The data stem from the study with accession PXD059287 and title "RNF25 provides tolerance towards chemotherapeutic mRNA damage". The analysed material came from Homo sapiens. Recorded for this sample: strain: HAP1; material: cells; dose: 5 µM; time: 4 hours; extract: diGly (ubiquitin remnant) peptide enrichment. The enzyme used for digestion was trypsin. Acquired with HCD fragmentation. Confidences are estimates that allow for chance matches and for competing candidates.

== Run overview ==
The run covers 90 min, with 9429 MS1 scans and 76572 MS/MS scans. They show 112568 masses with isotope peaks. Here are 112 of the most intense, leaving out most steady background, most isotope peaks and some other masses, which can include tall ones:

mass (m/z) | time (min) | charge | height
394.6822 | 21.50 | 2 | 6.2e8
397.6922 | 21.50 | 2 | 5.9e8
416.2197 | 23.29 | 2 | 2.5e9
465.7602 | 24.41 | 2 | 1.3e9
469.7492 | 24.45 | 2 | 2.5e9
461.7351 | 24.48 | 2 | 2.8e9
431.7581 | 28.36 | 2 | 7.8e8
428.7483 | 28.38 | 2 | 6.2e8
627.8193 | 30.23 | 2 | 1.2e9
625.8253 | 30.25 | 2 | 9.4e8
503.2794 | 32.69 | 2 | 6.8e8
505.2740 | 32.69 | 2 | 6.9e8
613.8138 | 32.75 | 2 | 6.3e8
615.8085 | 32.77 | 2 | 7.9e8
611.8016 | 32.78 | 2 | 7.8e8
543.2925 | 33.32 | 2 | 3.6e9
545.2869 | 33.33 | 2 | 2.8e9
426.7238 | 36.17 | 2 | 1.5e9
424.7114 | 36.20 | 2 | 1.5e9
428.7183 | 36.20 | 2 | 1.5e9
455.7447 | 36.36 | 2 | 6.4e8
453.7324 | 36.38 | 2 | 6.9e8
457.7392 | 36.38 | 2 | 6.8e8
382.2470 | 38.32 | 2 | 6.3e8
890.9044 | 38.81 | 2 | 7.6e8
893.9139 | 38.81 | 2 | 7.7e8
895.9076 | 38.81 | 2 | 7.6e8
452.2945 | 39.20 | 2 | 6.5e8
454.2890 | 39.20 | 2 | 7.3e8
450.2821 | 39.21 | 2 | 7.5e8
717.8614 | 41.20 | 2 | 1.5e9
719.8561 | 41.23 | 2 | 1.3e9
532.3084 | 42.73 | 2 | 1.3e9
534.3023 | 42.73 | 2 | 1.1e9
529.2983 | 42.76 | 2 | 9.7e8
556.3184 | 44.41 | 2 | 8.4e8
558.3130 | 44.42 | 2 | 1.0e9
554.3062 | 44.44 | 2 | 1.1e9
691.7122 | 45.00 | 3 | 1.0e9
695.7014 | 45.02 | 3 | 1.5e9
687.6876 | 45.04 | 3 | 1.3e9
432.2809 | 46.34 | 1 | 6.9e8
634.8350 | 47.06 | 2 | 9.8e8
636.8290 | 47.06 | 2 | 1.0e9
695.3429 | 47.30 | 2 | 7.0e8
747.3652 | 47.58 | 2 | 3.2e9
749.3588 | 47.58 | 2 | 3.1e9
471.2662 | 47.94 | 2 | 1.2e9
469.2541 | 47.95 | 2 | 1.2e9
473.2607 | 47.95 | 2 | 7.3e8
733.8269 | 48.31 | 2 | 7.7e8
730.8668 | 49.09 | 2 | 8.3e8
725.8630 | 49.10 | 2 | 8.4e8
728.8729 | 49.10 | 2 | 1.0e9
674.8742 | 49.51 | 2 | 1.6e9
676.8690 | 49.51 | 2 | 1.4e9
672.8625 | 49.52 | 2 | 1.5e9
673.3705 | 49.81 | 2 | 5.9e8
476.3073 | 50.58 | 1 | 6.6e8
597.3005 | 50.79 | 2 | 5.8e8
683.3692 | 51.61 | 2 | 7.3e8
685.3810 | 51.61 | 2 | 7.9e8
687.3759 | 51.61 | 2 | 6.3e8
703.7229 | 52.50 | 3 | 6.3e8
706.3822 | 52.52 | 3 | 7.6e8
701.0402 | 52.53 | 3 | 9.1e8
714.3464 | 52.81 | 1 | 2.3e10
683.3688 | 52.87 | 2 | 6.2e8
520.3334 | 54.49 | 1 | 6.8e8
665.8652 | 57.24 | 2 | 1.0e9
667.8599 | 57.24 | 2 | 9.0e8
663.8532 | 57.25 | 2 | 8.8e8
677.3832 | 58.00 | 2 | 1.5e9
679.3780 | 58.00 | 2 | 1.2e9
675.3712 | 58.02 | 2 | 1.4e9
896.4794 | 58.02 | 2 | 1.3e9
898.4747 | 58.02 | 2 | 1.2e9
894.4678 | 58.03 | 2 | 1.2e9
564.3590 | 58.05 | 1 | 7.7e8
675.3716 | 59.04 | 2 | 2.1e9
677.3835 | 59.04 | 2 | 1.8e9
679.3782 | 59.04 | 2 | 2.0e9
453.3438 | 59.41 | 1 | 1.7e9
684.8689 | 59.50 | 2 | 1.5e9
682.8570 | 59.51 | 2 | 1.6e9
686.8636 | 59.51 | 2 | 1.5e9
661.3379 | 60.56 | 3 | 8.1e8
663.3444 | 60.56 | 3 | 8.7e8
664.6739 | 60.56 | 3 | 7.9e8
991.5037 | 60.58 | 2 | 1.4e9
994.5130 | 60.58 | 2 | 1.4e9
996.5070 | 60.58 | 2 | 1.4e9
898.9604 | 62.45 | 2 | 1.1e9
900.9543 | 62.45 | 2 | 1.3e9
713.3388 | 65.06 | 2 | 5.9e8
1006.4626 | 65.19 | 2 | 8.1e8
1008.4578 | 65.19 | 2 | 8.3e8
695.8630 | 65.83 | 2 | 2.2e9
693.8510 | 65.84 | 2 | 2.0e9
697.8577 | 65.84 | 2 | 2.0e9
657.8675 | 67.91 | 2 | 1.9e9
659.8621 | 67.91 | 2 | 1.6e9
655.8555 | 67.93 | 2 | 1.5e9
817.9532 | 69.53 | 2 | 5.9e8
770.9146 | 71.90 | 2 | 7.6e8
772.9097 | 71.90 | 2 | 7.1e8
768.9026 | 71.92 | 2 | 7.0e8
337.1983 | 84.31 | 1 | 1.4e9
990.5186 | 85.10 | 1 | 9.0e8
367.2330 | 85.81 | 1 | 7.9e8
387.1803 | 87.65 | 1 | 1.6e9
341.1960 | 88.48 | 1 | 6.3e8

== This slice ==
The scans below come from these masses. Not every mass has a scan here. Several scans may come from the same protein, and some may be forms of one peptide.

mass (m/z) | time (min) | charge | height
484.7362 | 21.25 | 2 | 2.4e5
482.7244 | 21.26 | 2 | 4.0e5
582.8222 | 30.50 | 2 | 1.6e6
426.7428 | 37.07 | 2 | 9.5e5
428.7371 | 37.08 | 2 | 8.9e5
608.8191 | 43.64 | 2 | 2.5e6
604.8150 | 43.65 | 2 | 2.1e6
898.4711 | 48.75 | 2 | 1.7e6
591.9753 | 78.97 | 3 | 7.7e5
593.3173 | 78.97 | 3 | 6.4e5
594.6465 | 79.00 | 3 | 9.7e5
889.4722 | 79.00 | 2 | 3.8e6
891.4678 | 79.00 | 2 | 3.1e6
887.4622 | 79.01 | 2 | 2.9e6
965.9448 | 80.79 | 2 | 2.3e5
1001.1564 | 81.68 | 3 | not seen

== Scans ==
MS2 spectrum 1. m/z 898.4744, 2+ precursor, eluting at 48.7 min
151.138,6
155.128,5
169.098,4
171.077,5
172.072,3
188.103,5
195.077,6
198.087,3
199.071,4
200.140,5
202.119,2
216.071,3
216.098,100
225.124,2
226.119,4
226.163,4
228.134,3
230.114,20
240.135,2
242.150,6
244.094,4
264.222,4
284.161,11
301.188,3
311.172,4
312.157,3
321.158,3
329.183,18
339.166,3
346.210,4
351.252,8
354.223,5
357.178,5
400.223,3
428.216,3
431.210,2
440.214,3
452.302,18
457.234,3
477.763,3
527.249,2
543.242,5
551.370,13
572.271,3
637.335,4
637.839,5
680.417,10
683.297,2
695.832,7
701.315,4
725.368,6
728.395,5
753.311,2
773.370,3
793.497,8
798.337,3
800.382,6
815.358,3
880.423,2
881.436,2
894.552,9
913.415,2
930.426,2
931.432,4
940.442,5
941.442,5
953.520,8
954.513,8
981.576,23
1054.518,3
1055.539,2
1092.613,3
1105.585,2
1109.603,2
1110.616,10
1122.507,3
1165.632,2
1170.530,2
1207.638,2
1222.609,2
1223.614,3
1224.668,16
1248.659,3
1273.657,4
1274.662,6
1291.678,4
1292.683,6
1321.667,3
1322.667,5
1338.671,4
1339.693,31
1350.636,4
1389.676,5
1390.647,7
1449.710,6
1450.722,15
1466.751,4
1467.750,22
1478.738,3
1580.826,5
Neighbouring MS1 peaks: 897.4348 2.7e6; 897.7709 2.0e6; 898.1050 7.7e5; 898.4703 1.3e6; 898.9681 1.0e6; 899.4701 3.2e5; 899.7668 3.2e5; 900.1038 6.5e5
Matched peaks: y1 +K[Label:2H(4)] (151.138) | y2 +L (264.222) | y3 +S (351.252) | y4 +T (452.302) | y5 +V (551.370) | y6 +E (680.417) | y7 +L (793.497) | y8 +T (894.552) | y9 +S (981.576) | y10 +E (1110.616) | y11 +N (1224.668) | y12 +D (1339.693) | y13 +Q (1467.750) | y14 +I (1580.826) | b2 +TN (216.098) | b3 +I (329.183) | b4 +Q (457.234) | b5 +D (572.271) | b7 +NE (815.358) | y10-18 (1092.613) | y11-17 (1207.638) | y12-18 (1321.667) | y12-17 (1322.667) | y13-18 (1449.710) | y13-17 (1450.722) | y13-18^2 (725.368) | b2-18 (198.087) | b2-17 (199.071) | b3-18 (311.172) | b3-17 (312.157) | b4-17 (440.214) | b7-17 (798.337) | a2 (188.103) | a3 (301.188) | internal-NI-28 (200.140) | internal-NI (228.134) | internal-IQ (242.150) | internal-QD (244.094) | internal-IQD (357.178) | internal-ESTL (431.210)
Interpretation: TNIQDNESTLEVTSLK[Label:2H(4)]
ID confidence: 90%
Next best: none in contention
From: Fanconi anemia group J protein (BRIP1, Q9BX63)

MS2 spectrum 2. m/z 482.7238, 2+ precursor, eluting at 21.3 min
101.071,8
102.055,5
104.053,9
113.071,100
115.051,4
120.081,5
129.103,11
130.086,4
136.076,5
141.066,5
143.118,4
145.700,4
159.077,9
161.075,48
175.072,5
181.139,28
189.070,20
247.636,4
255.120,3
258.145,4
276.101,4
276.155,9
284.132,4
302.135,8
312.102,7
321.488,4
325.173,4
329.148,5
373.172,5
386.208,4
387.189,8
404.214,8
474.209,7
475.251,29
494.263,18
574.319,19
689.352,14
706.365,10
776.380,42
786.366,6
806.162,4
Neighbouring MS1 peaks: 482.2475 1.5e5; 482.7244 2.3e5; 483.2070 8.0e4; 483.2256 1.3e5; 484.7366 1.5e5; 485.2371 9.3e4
Matched peaks: y2 +EK (276.155) | y3 +Q (404.214) | y4 +A (475.251) | y5 +V (574.319) | y6 +D (689.352) | y7 +S (776.380) | b2 +GM (189.070) | b3 +S (276.101) | y1-18 (129.103) | y1-17 (130.086) | y2-18 (258.145) | y3-18 (386.208) | y3-17 (387.189) | a2 (161.075) | parent-17^2 (474.209) | internal-SDV (302.135) | internal-AQE (329.148) | internal-SDVA (373.172) | Q immonium (101.071) | E immonium (102.055) | M immonium (104.053)
Interpretation: GMSDVAQEK
ID confidence: 99%
Next best: none in contention
From: Protein flightless-1 homolog (FLII, Q13045)

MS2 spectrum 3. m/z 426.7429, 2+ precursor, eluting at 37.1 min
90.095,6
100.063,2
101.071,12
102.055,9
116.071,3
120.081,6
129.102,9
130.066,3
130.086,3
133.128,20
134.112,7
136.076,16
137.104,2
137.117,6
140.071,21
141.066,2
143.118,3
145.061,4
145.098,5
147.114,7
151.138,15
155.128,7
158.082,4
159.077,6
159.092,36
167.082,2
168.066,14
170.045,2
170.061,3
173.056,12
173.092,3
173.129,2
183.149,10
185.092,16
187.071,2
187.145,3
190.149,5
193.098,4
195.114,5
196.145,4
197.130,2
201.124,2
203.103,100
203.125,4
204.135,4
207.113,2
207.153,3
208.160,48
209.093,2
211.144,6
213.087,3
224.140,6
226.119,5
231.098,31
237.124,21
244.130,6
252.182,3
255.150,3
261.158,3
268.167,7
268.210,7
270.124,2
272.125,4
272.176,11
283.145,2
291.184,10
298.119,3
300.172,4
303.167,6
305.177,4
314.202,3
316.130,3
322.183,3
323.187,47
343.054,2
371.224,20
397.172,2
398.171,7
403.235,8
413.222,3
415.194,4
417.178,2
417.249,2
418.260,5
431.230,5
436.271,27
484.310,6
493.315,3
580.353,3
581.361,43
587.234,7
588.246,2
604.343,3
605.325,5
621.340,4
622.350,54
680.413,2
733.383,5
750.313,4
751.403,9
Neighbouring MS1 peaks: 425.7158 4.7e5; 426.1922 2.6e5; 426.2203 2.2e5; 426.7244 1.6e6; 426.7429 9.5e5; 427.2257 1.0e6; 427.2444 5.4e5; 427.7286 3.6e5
Matched peaks: y1 +K[Label:2H(4)] (151.138) | y2 +Y (314.202) | y3 +G (371.224) | y4 +I (484.310) | y5 +P (581.361) | y5^2 (291.184) | b2 +DG (173.056) | b3 +V (272.125) | y1-18 (133.128) | y1-17 (134.112) | a2 (145.061) | a3 (244.130) | Y immonium (136.076)
Interpretation: DGVPIGYK[Label:2H(4)]
ID confidence: 99%
Next best: none in contention
From: Peptidyl-prolyl cis-trans isomerase H (PPIH, O43447)

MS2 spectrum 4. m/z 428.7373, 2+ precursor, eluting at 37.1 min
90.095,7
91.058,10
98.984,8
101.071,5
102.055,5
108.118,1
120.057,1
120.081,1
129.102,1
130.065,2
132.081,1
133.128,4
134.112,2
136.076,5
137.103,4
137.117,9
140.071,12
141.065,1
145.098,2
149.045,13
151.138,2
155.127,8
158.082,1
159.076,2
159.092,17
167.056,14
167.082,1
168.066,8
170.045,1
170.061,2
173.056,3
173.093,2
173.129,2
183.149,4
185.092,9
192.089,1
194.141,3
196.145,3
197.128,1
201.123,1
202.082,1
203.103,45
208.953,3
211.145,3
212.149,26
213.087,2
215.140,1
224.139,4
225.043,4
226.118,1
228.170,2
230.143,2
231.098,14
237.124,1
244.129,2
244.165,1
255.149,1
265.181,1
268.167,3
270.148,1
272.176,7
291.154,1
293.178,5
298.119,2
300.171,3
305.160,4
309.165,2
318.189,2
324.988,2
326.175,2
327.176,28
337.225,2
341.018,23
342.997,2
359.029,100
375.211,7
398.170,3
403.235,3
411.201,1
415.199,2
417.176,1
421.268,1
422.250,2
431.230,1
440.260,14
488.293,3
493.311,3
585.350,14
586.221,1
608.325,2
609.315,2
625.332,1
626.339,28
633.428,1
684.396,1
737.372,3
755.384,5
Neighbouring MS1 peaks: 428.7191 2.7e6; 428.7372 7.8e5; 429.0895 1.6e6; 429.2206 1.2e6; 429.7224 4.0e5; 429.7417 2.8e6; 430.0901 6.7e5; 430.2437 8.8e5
Relative to scan 3, this peptide measures about 3.99 Da heavier. Recurring here: scan 3's b2. Moved by the same mass: scan 3's y1 to 155.127, y2 to 318.189, y3 to 375.211, y4 to 488.293, y5 to 585.350.
Matched peaks: y1 +K[Label:13C(6)15N(2)] (155.127) | y2 +Y (318.189) | y3 +G (375.211) | y4 +I (488.293) | y5 +P (585.350) | y5^2 (293.178) | b2 +DG (173.056) | y1-18 (137.117) | a3 (244.129) | Y immonium (136.076)
Interpretation: DGVPIGYK[Label:13C(6)15N(2)]
ID confidence: 90%
Next best: none in contention
From: Peptidyl-prolyl cis-trans isomerase H (PPIH, O43447)

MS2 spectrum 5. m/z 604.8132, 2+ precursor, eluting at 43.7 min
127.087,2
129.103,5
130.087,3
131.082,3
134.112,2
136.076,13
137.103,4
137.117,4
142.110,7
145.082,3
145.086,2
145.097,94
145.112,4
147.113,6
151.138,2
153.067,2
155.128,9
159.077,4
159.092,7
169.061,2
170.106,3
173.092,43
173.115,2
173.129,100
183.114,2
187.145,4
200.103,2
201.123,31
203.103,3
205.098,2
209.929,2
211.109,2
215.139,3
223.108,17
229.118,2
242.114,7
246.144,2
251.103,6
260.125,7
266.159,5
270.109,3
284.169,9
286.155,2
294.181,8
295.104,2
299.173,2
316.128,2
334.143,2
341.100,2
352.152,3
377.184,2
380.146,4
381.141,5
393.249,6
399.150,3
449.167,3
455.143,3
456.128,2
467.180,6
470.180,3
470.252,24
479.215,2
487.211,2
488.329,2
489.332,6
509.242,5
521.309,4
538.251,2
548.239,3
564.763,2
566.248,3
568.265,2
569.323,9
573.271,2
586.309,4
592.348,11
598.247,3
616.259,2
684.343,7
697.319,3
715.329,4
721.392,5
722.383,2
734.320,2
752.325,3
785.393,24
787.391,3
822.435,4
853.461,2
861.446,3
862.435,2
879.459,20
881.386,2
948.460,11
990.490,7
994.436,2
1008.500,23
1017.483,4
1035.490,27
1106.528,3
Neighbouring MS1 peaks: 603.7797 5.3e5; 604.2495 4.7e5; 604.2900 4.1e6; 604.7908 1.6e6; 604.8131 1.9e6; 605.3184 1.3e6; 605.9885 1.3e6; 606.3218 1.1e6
Matched peaks: y1 +K (147.113) | y2 +F (294.181) | y3 +V (393.249) | y4 +Q (521.309) | y5 +A (592.348) | y6 +E (721.392) | y7 +T (822.435) | y8 +G (879.459) | y9 +E (1008.500) | b2 +SL (201.123) | y1-18 (129.103) | y1-17 (130.087) | y8-18 (861.446) | y8-17 (862.435) | y9-18 (990.490) | b2-18 (183.114) | a2 (173.129) | internal-AQV (299.173)
Interpretation: SLEGTEAQVFK
ID confidence: 99%
Next best: none in contention
From: Protein flightless-1 homolog (FLII, Q13045)

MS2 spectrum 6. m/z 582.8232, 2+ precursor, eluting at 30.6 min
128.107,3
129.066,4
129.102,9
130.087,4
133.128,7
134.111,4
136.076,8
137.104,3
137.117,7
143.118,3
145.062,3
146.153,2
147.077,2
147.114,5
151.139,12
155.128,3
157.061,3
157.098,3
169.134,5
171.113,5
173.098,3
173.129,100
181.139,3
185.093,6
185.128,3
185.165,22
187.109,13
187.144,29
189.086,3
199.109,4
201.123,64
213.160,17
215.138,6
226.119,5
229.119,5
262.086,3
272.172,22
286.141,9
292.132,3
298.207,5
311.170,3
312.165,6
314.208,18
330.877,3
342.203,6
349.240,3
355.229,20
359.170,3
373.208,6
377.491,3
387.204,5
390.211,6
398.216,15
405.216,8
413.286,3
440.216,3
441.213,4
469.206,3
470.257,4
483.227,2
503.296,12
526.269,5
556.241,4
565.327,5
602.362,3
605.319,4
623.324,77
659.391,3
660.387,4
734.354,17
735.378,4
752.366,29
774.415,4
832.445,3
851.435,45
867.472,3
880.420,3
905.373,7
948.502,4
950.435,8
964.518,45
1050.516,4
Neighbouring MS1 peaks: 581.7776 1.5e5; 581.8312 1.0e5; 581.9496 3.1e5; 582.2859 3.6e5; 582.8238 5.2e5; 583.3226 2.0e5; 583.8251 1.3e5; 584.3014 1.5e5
Matched peaks: y1 +K[Label:13C(6)15N(2)] (155.128) | y4 +GGE (398.216) | y5 +Q (526.269) | y6 +P (623.324) | y6^2 (312.165) | y7 +E (752.366) | y8 +V (851.435) | y9 +I (964.518) | b2 +TV (201.123) | b3 +I (314.208) | y1-18 (137.117) | y6-18 (605.319) | y7-18 (734.354) | a2 (173.129) | internal-VI-28 (185.165) | internal-VI (213.160) | internal-PQ (226.119) | internal-VE (229.119) | internal-IVE (342.203) | internal-PQGGE (469.206)
Interpretation: TVIVEPQGGEK[Label:13C(6)15N(2)]
ID confidence: 99%
Next best: none in contention
From: Fanconi anemia group J protein (BRIP1, Q9BX63)

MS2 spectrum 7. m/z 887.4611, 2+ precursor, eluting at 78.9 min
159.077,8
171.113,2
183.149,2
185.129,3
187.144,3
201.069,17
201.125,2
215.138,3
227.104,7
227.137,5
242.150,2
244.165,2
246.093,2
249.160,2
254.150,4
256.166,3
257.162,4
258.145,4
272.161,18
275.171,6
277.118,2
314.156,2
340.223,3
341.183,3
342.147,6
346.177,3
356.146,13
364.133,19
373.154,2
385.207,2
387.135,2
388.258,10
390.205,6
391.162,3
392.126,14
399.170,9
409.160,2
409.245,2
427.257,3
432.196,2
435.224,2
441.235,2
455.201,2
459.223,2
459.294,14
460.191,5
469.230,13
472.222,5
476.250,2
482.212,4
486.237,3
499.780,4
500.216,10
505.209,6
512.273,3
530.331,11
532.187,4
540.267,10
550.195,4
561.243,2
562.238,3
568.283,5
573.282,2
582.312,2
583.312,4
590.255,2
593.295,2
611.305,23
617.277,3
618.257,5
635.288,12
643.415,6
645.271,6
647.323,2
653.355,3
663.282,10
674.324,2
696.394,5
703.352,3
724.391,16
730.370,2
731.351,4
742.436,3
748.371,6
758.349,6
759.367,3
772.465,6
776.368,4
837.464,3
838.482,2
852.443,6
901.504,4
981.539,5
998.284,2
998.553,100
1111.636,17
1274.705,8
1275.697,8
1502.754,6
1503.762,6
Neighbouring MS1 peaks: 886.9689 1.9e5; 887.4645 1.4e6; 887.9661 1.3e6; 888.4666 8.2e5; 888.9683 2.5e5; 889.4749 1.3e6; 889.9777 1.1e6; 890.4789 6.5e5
Matched peaks: y2 +QK (275.171) | y3 +L (388.258) | y4 +A (459.294) | y5 +A (530.331) | y6 +L (643.415) | y7 +E (772.465) | y8 +E (901.504) | y9 +P (998.553) | y9^2 (499.780) | y10 +L (1111.636) | y11 +Y (1274.705) | y12 +C[+125.0477] (1502.754) | b2 +TG (159.077) | b3 +L (272.161) | b4 +C[+125.0477] (500.216) | b5 +Y (663.282) | b6 +L (776.368) | y2-18 (257.162) | y2-17 (258.145) | y9-17 (981.539) | b3-18 (254.150) | b4-18 (482.212) | b5-18 (645.271) | b6-18 (758.349) | a3 (244.165) | a4 (472.222) | a5 (635.288) | a6 (748.371) | internal-GL (171.113) | internal-LA (185.129) | internal-PE (227.104) | internal-LQ (242.150) | internal-LAA (256.166) | internal-LC[+125.0477]-28 (314.156) | internal-LC[+125.0477] (342.147) | internal-PEE (356.146) | internal-C[+125.0477]Y-28 (364.133) | internal-ELAA (385.207) | internal-C[+125.0477]Y (392.126) | internal-GLC[+125.0477] (399.170) | internal-LPEE (469.230) | internal-LC[+125.0477]Y (505.209) | internal-PEELA (540.267) | internal-GLC[+125.0477]Y (562.238) | internal-PEELAA (611.305) | y12 isotope (1503.762)
Interpretation: TGLC[+125.0477]YLPEELAALQK
ID confidence: 90%
Next best: none in contention
From: Protein flightless-1 homolog (FLII, Q13045)

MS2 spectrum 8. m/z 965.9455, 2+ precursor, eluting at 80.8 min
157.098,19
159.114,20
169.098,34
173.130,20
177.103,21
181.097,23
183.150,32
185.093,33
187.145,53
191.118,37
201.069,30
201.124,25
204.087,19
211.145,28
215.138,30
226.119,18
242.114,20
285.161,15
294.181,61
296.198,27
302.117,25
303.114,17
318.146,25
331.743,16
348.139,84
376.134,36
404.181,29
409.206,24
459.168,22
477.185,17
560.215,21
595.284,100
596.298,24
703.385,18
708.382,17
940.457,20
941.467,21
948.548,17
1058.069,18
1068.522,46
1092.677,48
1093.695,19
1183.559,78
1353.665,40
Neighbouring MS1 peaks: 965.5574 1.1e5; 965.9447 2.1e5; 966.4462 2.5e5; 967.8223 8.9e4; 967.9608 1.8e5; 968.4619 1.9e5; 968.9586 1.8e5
Matched peaks: y2 +FK (294.181) | y3 +D (409.206) | y4 +W (595.284) | y5 +I (708.382) | y7 +MT (940.457) | y9 +GA (1068.522) | y10 +D (1183.559) | y12 +GI (1353.665) | b2 +FC[+125.0477] (376.134) | b3 +T (477.185) | b3-18 (459.168) | b4-18 (560.215) | a2 (348.139) | internal-TI-28 (187.145) | internal-TI (215.138) | internal-WD (302.117) | y7 isotope (941.467)
Interpretation: FC[+125.0477]TTGIDGAMTIWDFK
ID confidence: 90%
Next best: none in contention
From: Actin-related protein 2/3 complex subunit 1A (ARPC1A, Q92747)

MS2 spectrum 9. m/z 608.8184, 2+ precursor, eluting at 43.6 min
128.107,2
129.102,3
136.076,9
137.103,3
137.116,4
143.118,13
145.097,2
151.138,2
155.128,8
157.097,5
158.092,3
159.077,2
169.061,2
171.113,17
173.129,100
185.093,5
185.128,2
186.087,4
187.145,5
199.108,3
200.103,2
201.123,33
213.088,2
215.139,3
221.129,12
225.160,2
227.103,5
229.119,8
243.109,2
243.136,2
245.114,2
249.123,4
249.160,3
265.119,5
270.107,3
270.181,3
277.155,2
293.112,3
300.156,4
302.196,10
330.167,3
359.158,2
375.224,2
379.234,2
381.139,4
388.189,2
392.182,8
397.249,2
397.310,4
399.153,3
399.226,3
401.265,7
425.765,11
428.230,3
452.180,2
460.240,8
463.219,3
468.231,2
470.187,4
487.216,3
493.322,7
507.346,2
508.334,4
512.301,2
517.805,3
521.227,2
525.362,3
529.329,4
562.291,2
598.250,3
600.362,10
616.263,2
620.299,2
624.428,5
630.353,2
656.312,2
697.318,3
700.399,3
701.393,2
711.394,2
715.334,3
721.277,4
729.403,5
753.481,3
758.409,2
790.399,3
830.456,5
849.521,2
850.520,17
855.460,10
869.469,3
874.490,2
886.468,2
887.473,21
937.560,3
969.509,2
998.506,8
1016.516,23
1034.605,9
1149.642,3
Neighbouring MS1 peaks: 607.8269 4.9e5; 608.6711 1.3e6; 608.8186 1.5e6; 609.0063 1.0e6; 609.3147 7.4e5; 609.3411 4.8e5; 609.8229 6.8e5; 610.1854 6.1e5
Against scan 5, this peptide measures about 8.01 Da heavier. Recurring here: scan 5's b2. Moved by the same mass: scan 5's y1 to 155.128, y2 to 302.196, y3 to 401.265, y4 to 529.329, y5 to 600.362.
Matched peaks: y1 +K[Label:13C(6)15N(2)] (155.128) | y2 +F (302.196) | y3 +V (401.265) | y4 +Q (529.329) | y5 +A (600.362) | y6 +E (729.403) | y7 +T (830.456) | y8 +G (887.473) | y9 +E (1016.516) | b2 +SL (201.123) | b3 +E (330.167) | y1-18 (137.116) | y4-17 (512.301) | y6-18 (711.394) | y8-18 (869.469) | y9-18 (998.506) | a2 (173.129) | internal-GT (159.077) | internal-AQ (200.103) | internal-LE-28 (215.139) | internal-LE (243.136) | internal-LEG (300.156) | internal-GTEA (359.158)
Interpretation: SLEGTEAQVFK[Label:13C(6)15N(2)]
ID confidence: 99%
Next best: none in contention
From: Protein flightless-1 homolog (FLII, Q13045)

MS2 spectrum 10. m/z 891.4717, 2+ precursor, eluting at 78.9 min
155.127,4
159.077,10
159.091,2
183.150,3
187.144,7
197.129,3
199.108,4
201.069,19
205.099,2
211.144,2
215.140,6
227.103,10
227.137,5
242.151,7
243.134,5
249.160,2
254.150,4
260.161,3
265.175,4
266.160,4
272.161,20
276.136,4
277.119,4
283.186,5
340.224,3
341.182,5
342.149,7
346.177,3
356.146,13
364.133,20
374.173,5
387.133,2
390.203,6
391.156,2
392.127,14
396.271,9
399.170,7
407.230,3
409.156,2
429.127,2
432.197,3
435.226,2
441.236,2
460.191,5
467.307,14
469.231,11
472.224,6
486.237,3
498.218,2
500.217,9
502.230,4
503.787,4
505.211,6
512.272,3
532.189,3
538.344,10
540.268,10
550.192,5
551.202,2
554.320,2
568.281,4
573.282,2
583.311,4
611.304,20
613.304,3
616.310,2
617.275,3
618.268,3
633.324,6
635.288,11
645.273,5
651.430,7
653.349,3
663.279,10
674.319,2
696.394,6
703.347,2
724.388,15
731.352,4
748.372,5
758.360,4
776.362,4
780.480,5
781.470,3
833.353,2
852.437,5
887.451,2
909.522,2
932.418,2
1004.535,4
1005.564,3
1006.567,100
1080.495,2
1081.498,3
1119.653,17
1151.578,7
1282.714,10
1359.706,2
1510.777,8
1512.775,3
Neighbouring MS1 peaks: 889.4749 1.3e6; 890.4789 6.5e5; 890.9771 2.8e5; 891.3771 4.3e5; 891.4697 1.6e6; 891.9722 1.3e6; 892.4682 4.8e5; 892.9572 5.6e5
Against scan 7, the neutral mass is about 8.02 Da heavier. Shared peaks include that scan's b2, b3, b4, b5 and b6. Moved by the same mass: that scan's y2 to 283.186, y3 to 396.271, y4 to 467.307, y5 to 538.344, y6 to 651.430.
Matched peaks: y1 +K[+8.0142] (155.127) | y2 +Q (283.186) | y3 +L (396.271) | y4 +A (467.307) | y5 +A (538.344) | y6 +L (651.430) | y8 +EE (909.522) | y9 +P (1006.567) | y9^2 (503.787) | y10 +L (1119.653) | y11 +Y (1282.714) | y12 +C[+125.0477] (1510.777) | b2 +TG (159.077) | b3 +L (272.161) | b4 +C[+125.0477] (500.217) | b5 +Y (663.279) | b6 +L (776.362) | y2-18 (265.175) | y2-17 (266.160) | b3-18 (254.150) | b5-18 (645.273) | b6-18 (758.360) | a4 (472.224) | a5 (635.288) | a6 (748.372) | internal-LP-28 (183.150) | internal-PE-28 (199.108) | internal-LP (211.144) | internal-EL-28 (215.140) | internal-PE (227.103) | internal-LQ (242.151) | internal-EL (243.134) | internal-LC[+125.0477] (342.149) | internal-PEE (356.146) | internal-C[+125.0477]Y-28 (364.133) | internal-C[+125.0477]Y (392.127) | internal-GLC[+125.0477] (399.170) | internal-LPEE (469.231) | internal-LC[+125.0477]Y (505.211) | internal-PEELA (540.268) | internal-PEELAA (611.304)
Interpretation: TGLC[+125.0477]YLPEELAALQK[+8.0142]
ID confidence: 90%
Next best: none in contention
From: Protein flightless-1 homolog (FLII, Q13045)

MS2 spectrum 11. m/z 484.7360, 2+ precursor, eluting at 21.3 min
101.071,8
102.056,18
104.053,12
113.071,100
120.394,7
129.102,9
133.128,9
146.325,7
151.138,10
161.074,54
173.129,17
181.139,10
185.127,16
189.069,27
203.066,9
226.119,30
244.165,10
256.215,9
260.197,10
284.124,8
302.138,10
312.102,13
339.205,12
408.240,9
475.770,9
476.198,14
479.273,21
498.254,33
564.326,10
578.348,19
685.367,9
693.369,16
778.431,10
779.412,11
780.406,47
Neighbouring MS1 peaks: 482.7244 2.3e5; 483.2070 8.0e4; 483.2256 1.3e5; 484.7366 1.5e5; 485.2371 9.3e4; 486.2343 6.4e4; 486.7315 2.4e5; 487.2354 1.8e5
Relative to scan 2, this peptide measures about 4.02 Da heavier. The peaks in common include scan 2's b2. Moved by the same mass: that scan's y3 to 408.240, y4 to 479.273, y5 to 578.348, y6 to 693.369, y7 to 780.406.
Matched peaks: y1 +K[Label:2H(4)] (151.138) | y3 +QE (408.240) | y4 +A (479.273) | y5 +V (578.348) | y6 +D (693.369) | y7 +S (780.406) | b2 +GM (189.069) | y1-18 (133.128) | a2 (161.074) | internal-SDV-18 (284.124) | internal-SDV (302.138) | Q immonium (101.071) | E immonium (102.056) | M immonium (104.053)
Interpretation: GMSDVAQEK[Label:2H(4)]
ID confidence: 99%
Next best: none in contention
From: Protein flightless-1 homolog (FLII, Q13045)

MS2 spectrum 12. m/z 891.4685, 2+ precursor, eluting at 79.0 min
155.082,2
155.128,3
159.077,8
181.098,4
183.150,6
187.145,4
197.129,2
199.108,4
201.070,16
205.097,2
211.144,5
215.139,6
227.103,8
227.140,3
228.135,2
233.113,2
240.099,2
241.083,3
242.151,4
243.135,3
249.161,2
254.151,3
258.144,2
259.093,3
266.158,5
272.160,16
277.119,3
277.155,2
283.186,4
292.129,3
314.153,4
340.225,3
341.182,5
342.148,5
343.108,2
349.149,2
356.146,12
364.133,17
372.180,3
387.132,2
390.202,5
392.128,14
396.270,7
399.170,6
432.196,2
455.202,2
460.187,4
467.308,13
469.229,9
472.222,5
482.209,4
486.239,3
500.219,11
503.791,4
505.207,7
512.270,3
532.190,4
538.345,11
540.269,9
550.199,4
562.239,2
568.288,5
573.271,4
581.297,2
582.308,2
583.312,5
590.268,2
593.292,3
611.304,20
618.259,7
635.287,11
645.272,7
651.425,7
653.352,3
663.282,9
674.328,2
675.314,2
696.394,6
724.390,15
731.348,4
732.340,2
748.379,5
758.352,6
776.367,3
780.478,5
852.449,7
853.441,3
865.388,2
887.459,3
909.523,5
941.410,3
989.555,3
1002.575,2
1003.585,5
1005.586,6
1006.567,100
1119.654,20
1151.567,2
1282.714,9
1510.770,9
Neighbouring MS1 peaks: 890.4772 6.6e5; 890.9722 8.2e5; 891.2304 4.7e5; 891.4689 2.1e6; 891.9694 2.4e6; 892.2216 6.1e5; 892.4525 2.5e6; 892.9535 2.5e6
Same precursor as scan 10 and at about the same time. Recurring here: that scan's y5, y6, y8, y9, y9^2, y10, y11 and y12.
Matched peaks: y1 +K[+8.0142] (155.128) | y2 +Q (283.186) | y3 +L (396.270) | y4 +A (467.308) | y5 +A (538.345) | y6 +L (651.425) | y7 +E (780.478) | y8 +E (909.523) | y9 +P (1006.567) | y9^2 (503.791) | y10 +L (1119.654) | y11 +Y (1282.714) | y12 +C[+125.0477] (1510.770) | b2 +TG (159.077) | b3 +L (272.160) | b4 +C[+125.0477] (500.219) | b5 +Y (663.282) | b6 +L (776.367) | y2-17 (266.158) | b3-18 (254.151) | b4-18 (482.209) | b5-18 (645.272) | b6-18 (758.352) | a4 (472.222) | a5 (635.287) | internal-LP-28 (183.150) | internal-PE-28 (199.108) | internal-LP (211.144) | internal-EL-28 (215.139) | internal-PE (227.103) | internal-EE-18 (241.083) | internal-LQ (242.151) | internal-EL (243.135) | internal-YL-28 (249.161) | internal-EE (259.093) | internal-YL (277.155) | internal-LC[+125.0477]-28 (314.153) | internal-LC[+125.0477] (342.148) | internal-PEE (356.146) | internal-C[+125.0477]Y-28 (364.133) | internal-EEL (372.180) | internal-C[+125.0477]Y (392.128) | internal-GLC[+125.0477] (399.170) | internal-LPEE (469.229) | internal-PEELA (540.269) | internal-PEELAA (611.304)
Interpretation: TGLC[+125.0477]YLPEELAALQK[+8.0142]
ID confidence: 90%
Next best: none in contention
From: Protein flightless-1 homolog (FLII, Q13045)

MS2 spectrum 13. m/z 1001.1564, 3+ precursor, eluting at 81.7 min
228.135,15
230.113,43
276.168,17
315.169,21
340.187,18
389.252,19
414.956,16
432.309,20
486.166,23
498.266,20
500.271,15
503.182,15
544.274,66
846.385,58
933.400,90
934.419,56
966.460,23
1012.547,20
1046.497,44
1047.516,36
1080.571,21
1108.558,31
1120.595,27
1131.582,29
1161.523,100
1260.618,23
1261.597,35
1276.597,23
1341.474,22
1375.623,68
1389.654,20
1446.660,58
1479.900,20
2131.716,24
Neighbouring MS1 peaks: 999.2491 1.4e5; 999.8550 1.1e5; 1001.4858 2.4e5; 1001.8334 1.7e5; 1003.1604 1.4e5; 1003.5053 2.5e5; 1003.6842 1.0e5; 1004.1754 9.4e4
Matched peaks: y2 +TR (276.168) | y3 +L (389.252) | y6 +C[+125.0477]ND (846.385) | y8 +LS (1046.497) | y9 +D (1161.523) | y11 +DV (1375.623) | y12 +A (1446.660) | b2 +TQ (230.113) | b5 +SNL (544.274) | internal-NL (228.135) | internal-SNL (315.169)
Interpretation: TQSNLPTSLEGLSNLADVDLSC[+125.0477]NDLTR
ID confidence: 90%
Next best: none in contention
From: Protein flightless-1 homolog (FLII, Q13045)

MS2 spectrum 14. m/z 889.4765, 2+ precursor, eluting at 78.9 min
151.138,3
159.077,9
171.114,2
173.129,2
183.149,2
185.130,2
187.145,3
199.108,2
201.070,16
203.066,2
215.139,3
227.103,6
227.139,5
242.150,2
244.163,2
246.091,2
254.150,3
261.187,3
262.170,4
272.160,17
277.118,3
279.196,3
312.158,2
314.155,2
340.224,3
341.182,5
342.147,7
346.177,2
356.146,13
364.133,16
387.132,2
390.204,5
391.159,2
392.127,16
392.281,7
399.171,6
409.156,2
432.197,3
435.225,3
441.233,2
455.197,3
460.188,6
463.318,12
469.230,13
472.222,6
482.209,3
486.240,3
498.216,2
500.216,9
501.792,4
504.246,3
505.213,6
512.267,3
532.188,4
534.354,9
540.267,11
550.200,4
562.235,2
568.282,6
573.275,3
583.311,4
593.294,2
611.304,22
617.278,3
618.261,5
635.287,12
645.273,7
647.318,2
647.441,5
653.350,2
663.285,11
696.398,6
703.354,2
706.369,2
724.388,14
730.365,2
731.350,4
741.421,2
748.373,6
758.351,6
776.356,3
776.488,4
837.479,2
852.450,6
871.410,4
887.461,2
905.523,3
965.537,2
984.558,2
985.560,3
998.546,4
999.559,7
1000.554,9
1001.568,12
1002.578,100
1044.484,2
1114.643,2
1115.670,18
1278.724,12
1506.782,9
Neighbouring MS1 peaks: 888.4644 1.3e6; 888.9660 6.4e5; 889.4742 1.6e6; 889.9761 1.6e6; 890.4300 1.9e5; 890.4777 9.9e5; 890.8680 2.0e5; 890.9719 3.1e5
Against scan 7, this peptide measures about 4.03 Da heavier. Shared peaks include that scan's b2, b3, b4, b5 and b6. Shifted by that mass: that scan's y2 to 279.196, y3 to 392.281, y4 to 463.318, y5 to 534.354, y6 to 647.441.
Matched peaks: y1 +K[+4.0251] (151.138) | y2 +Q (279.196) | y3 +L (392.281) | y4 +A (463.318) | y5 +A (534.354) | y6 +L (647.441) | y7 +E (776.488) | y8 +E (905.523) | y9 +P (1002.578) | y9^2 (501.792) | y10 +L (1115.670) | y11 +Y (1278.724) | y12 +C[+125.0477] (1506.782) | b2 +TG (159.077) | b3 +L (272.160) | b4 +C[+125.0477] (500.216) | b5 +Y (663.285) | b6 +L (776.356) | y2-18 (261.187) | y2-17 (262.170) | y9-18 (984.558) | y9-17 (985.560) | b3-18 (254.150) | b4-18 (482.209) | b5-18 (645.273) | b6-18 (758.351) | a3 (244.163) | a4 (472.222) | a5 (635.287) | a6 (748.373) | internal-GL (171.114) | internal-LA (185.130) | internal-PE-28 (199.108) | internal-PE (227.103) | internal-LQ (242.150) | internal-LC[+125.0477]-28 (314.155) | internal-LC[+125.0477] (342.147) | internal-PEE (356.146) | internal-C[+125.0477]Y-28 (364.133) | internal-C[+125.0477]Y (392.127) | internal-GLC[+125.0477] (399.171) | internal-LPEE (469.230) | internal-LC[+125.0477]Y (505.213) | internal-PEELA (540.267) | internal-GLC[+125.0477]Y (562.235) | internal-PEELAA (611.304)
Interpretation: TGLC[+125.0477]YLPEELAALQK[+4.0251]
ID confidence: 90%
Next best: none in contention
From: Protein flightless-1 homolog (FLII, Q13045)

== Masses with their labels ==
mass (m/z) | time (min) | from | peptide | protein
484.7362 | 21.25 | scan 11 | GMSDVAQEK[Label:2H(4)] | FLII
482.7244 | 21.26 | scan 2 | GMSDVAQEK | FLII
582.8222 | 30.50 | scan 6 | TVIVEPQGGEK[Label:13C(6)15N(2)] | BRIP1
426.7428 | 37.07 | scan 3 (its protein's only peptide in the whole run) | DGVPIGYK[Label:2H(4)] | PPIH (rests on one peptide)
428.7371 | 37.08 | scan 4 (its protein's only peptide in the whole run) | DGVPIGYK[Label:13C(6)15N(2)] | PPIH (rests on one peptide)
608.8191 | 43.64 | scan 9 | SLEGTEAQVFK[Label:13C(6)15N(2)] | FLII
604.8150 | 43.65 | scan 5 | SLEGTEAQVFK | FLII
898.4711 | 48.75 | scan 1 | TNIQDNESTLEVTSLK[Label:2H(4)] | BRIP1
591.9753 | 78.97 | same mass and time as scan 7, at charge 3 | TGLC[+125.0477]YLPEELAALQK | FLII
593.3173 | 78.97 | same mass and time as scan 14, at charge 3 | TGLC[+125.0477]YLPEELAALQK[+4.0251] | FLII
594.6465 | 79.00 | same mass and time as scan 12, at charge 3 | TGLC[+125.0477]YLPEELAALQK[+8.0142] | FLII
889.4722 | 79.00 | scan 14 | TGLC[+125.0477]YLPEELAALQK[+4.0251] | FLII
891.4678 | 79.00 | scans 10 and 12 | TGLC[+125.0477]YLPEELAALQK[+8.0142] | FLII
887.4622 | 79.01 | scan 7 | TGLC[+125.0477]YLPEELAALQK | FLII
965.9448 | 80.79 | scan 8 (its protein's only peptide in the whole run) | FC[+125.0477]TTGIDGAMTIWDFK | ARPC1A (rests on one peptide)
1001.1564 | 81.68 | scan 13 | TQSNLPTSLEGLSNLADVDLSC[+125.0477]NDLTR | FLII

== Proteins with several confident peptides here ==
- Scans 1 and 6: 2 peptides of Fanconi anemia group J protein (BRIP1, Q9BX63). These scans cover residues 722-732 and 900-915 of its 1249 residues.
- Scans 2, 5, 7, 9, 10, 11, 12, 13 and 14: 4 peptides of Protein flightless-1 homolog (FLII, Q13045). These scans cover residues 43-57, 211-237, 448-456 and 822-832 of its 1269 residues.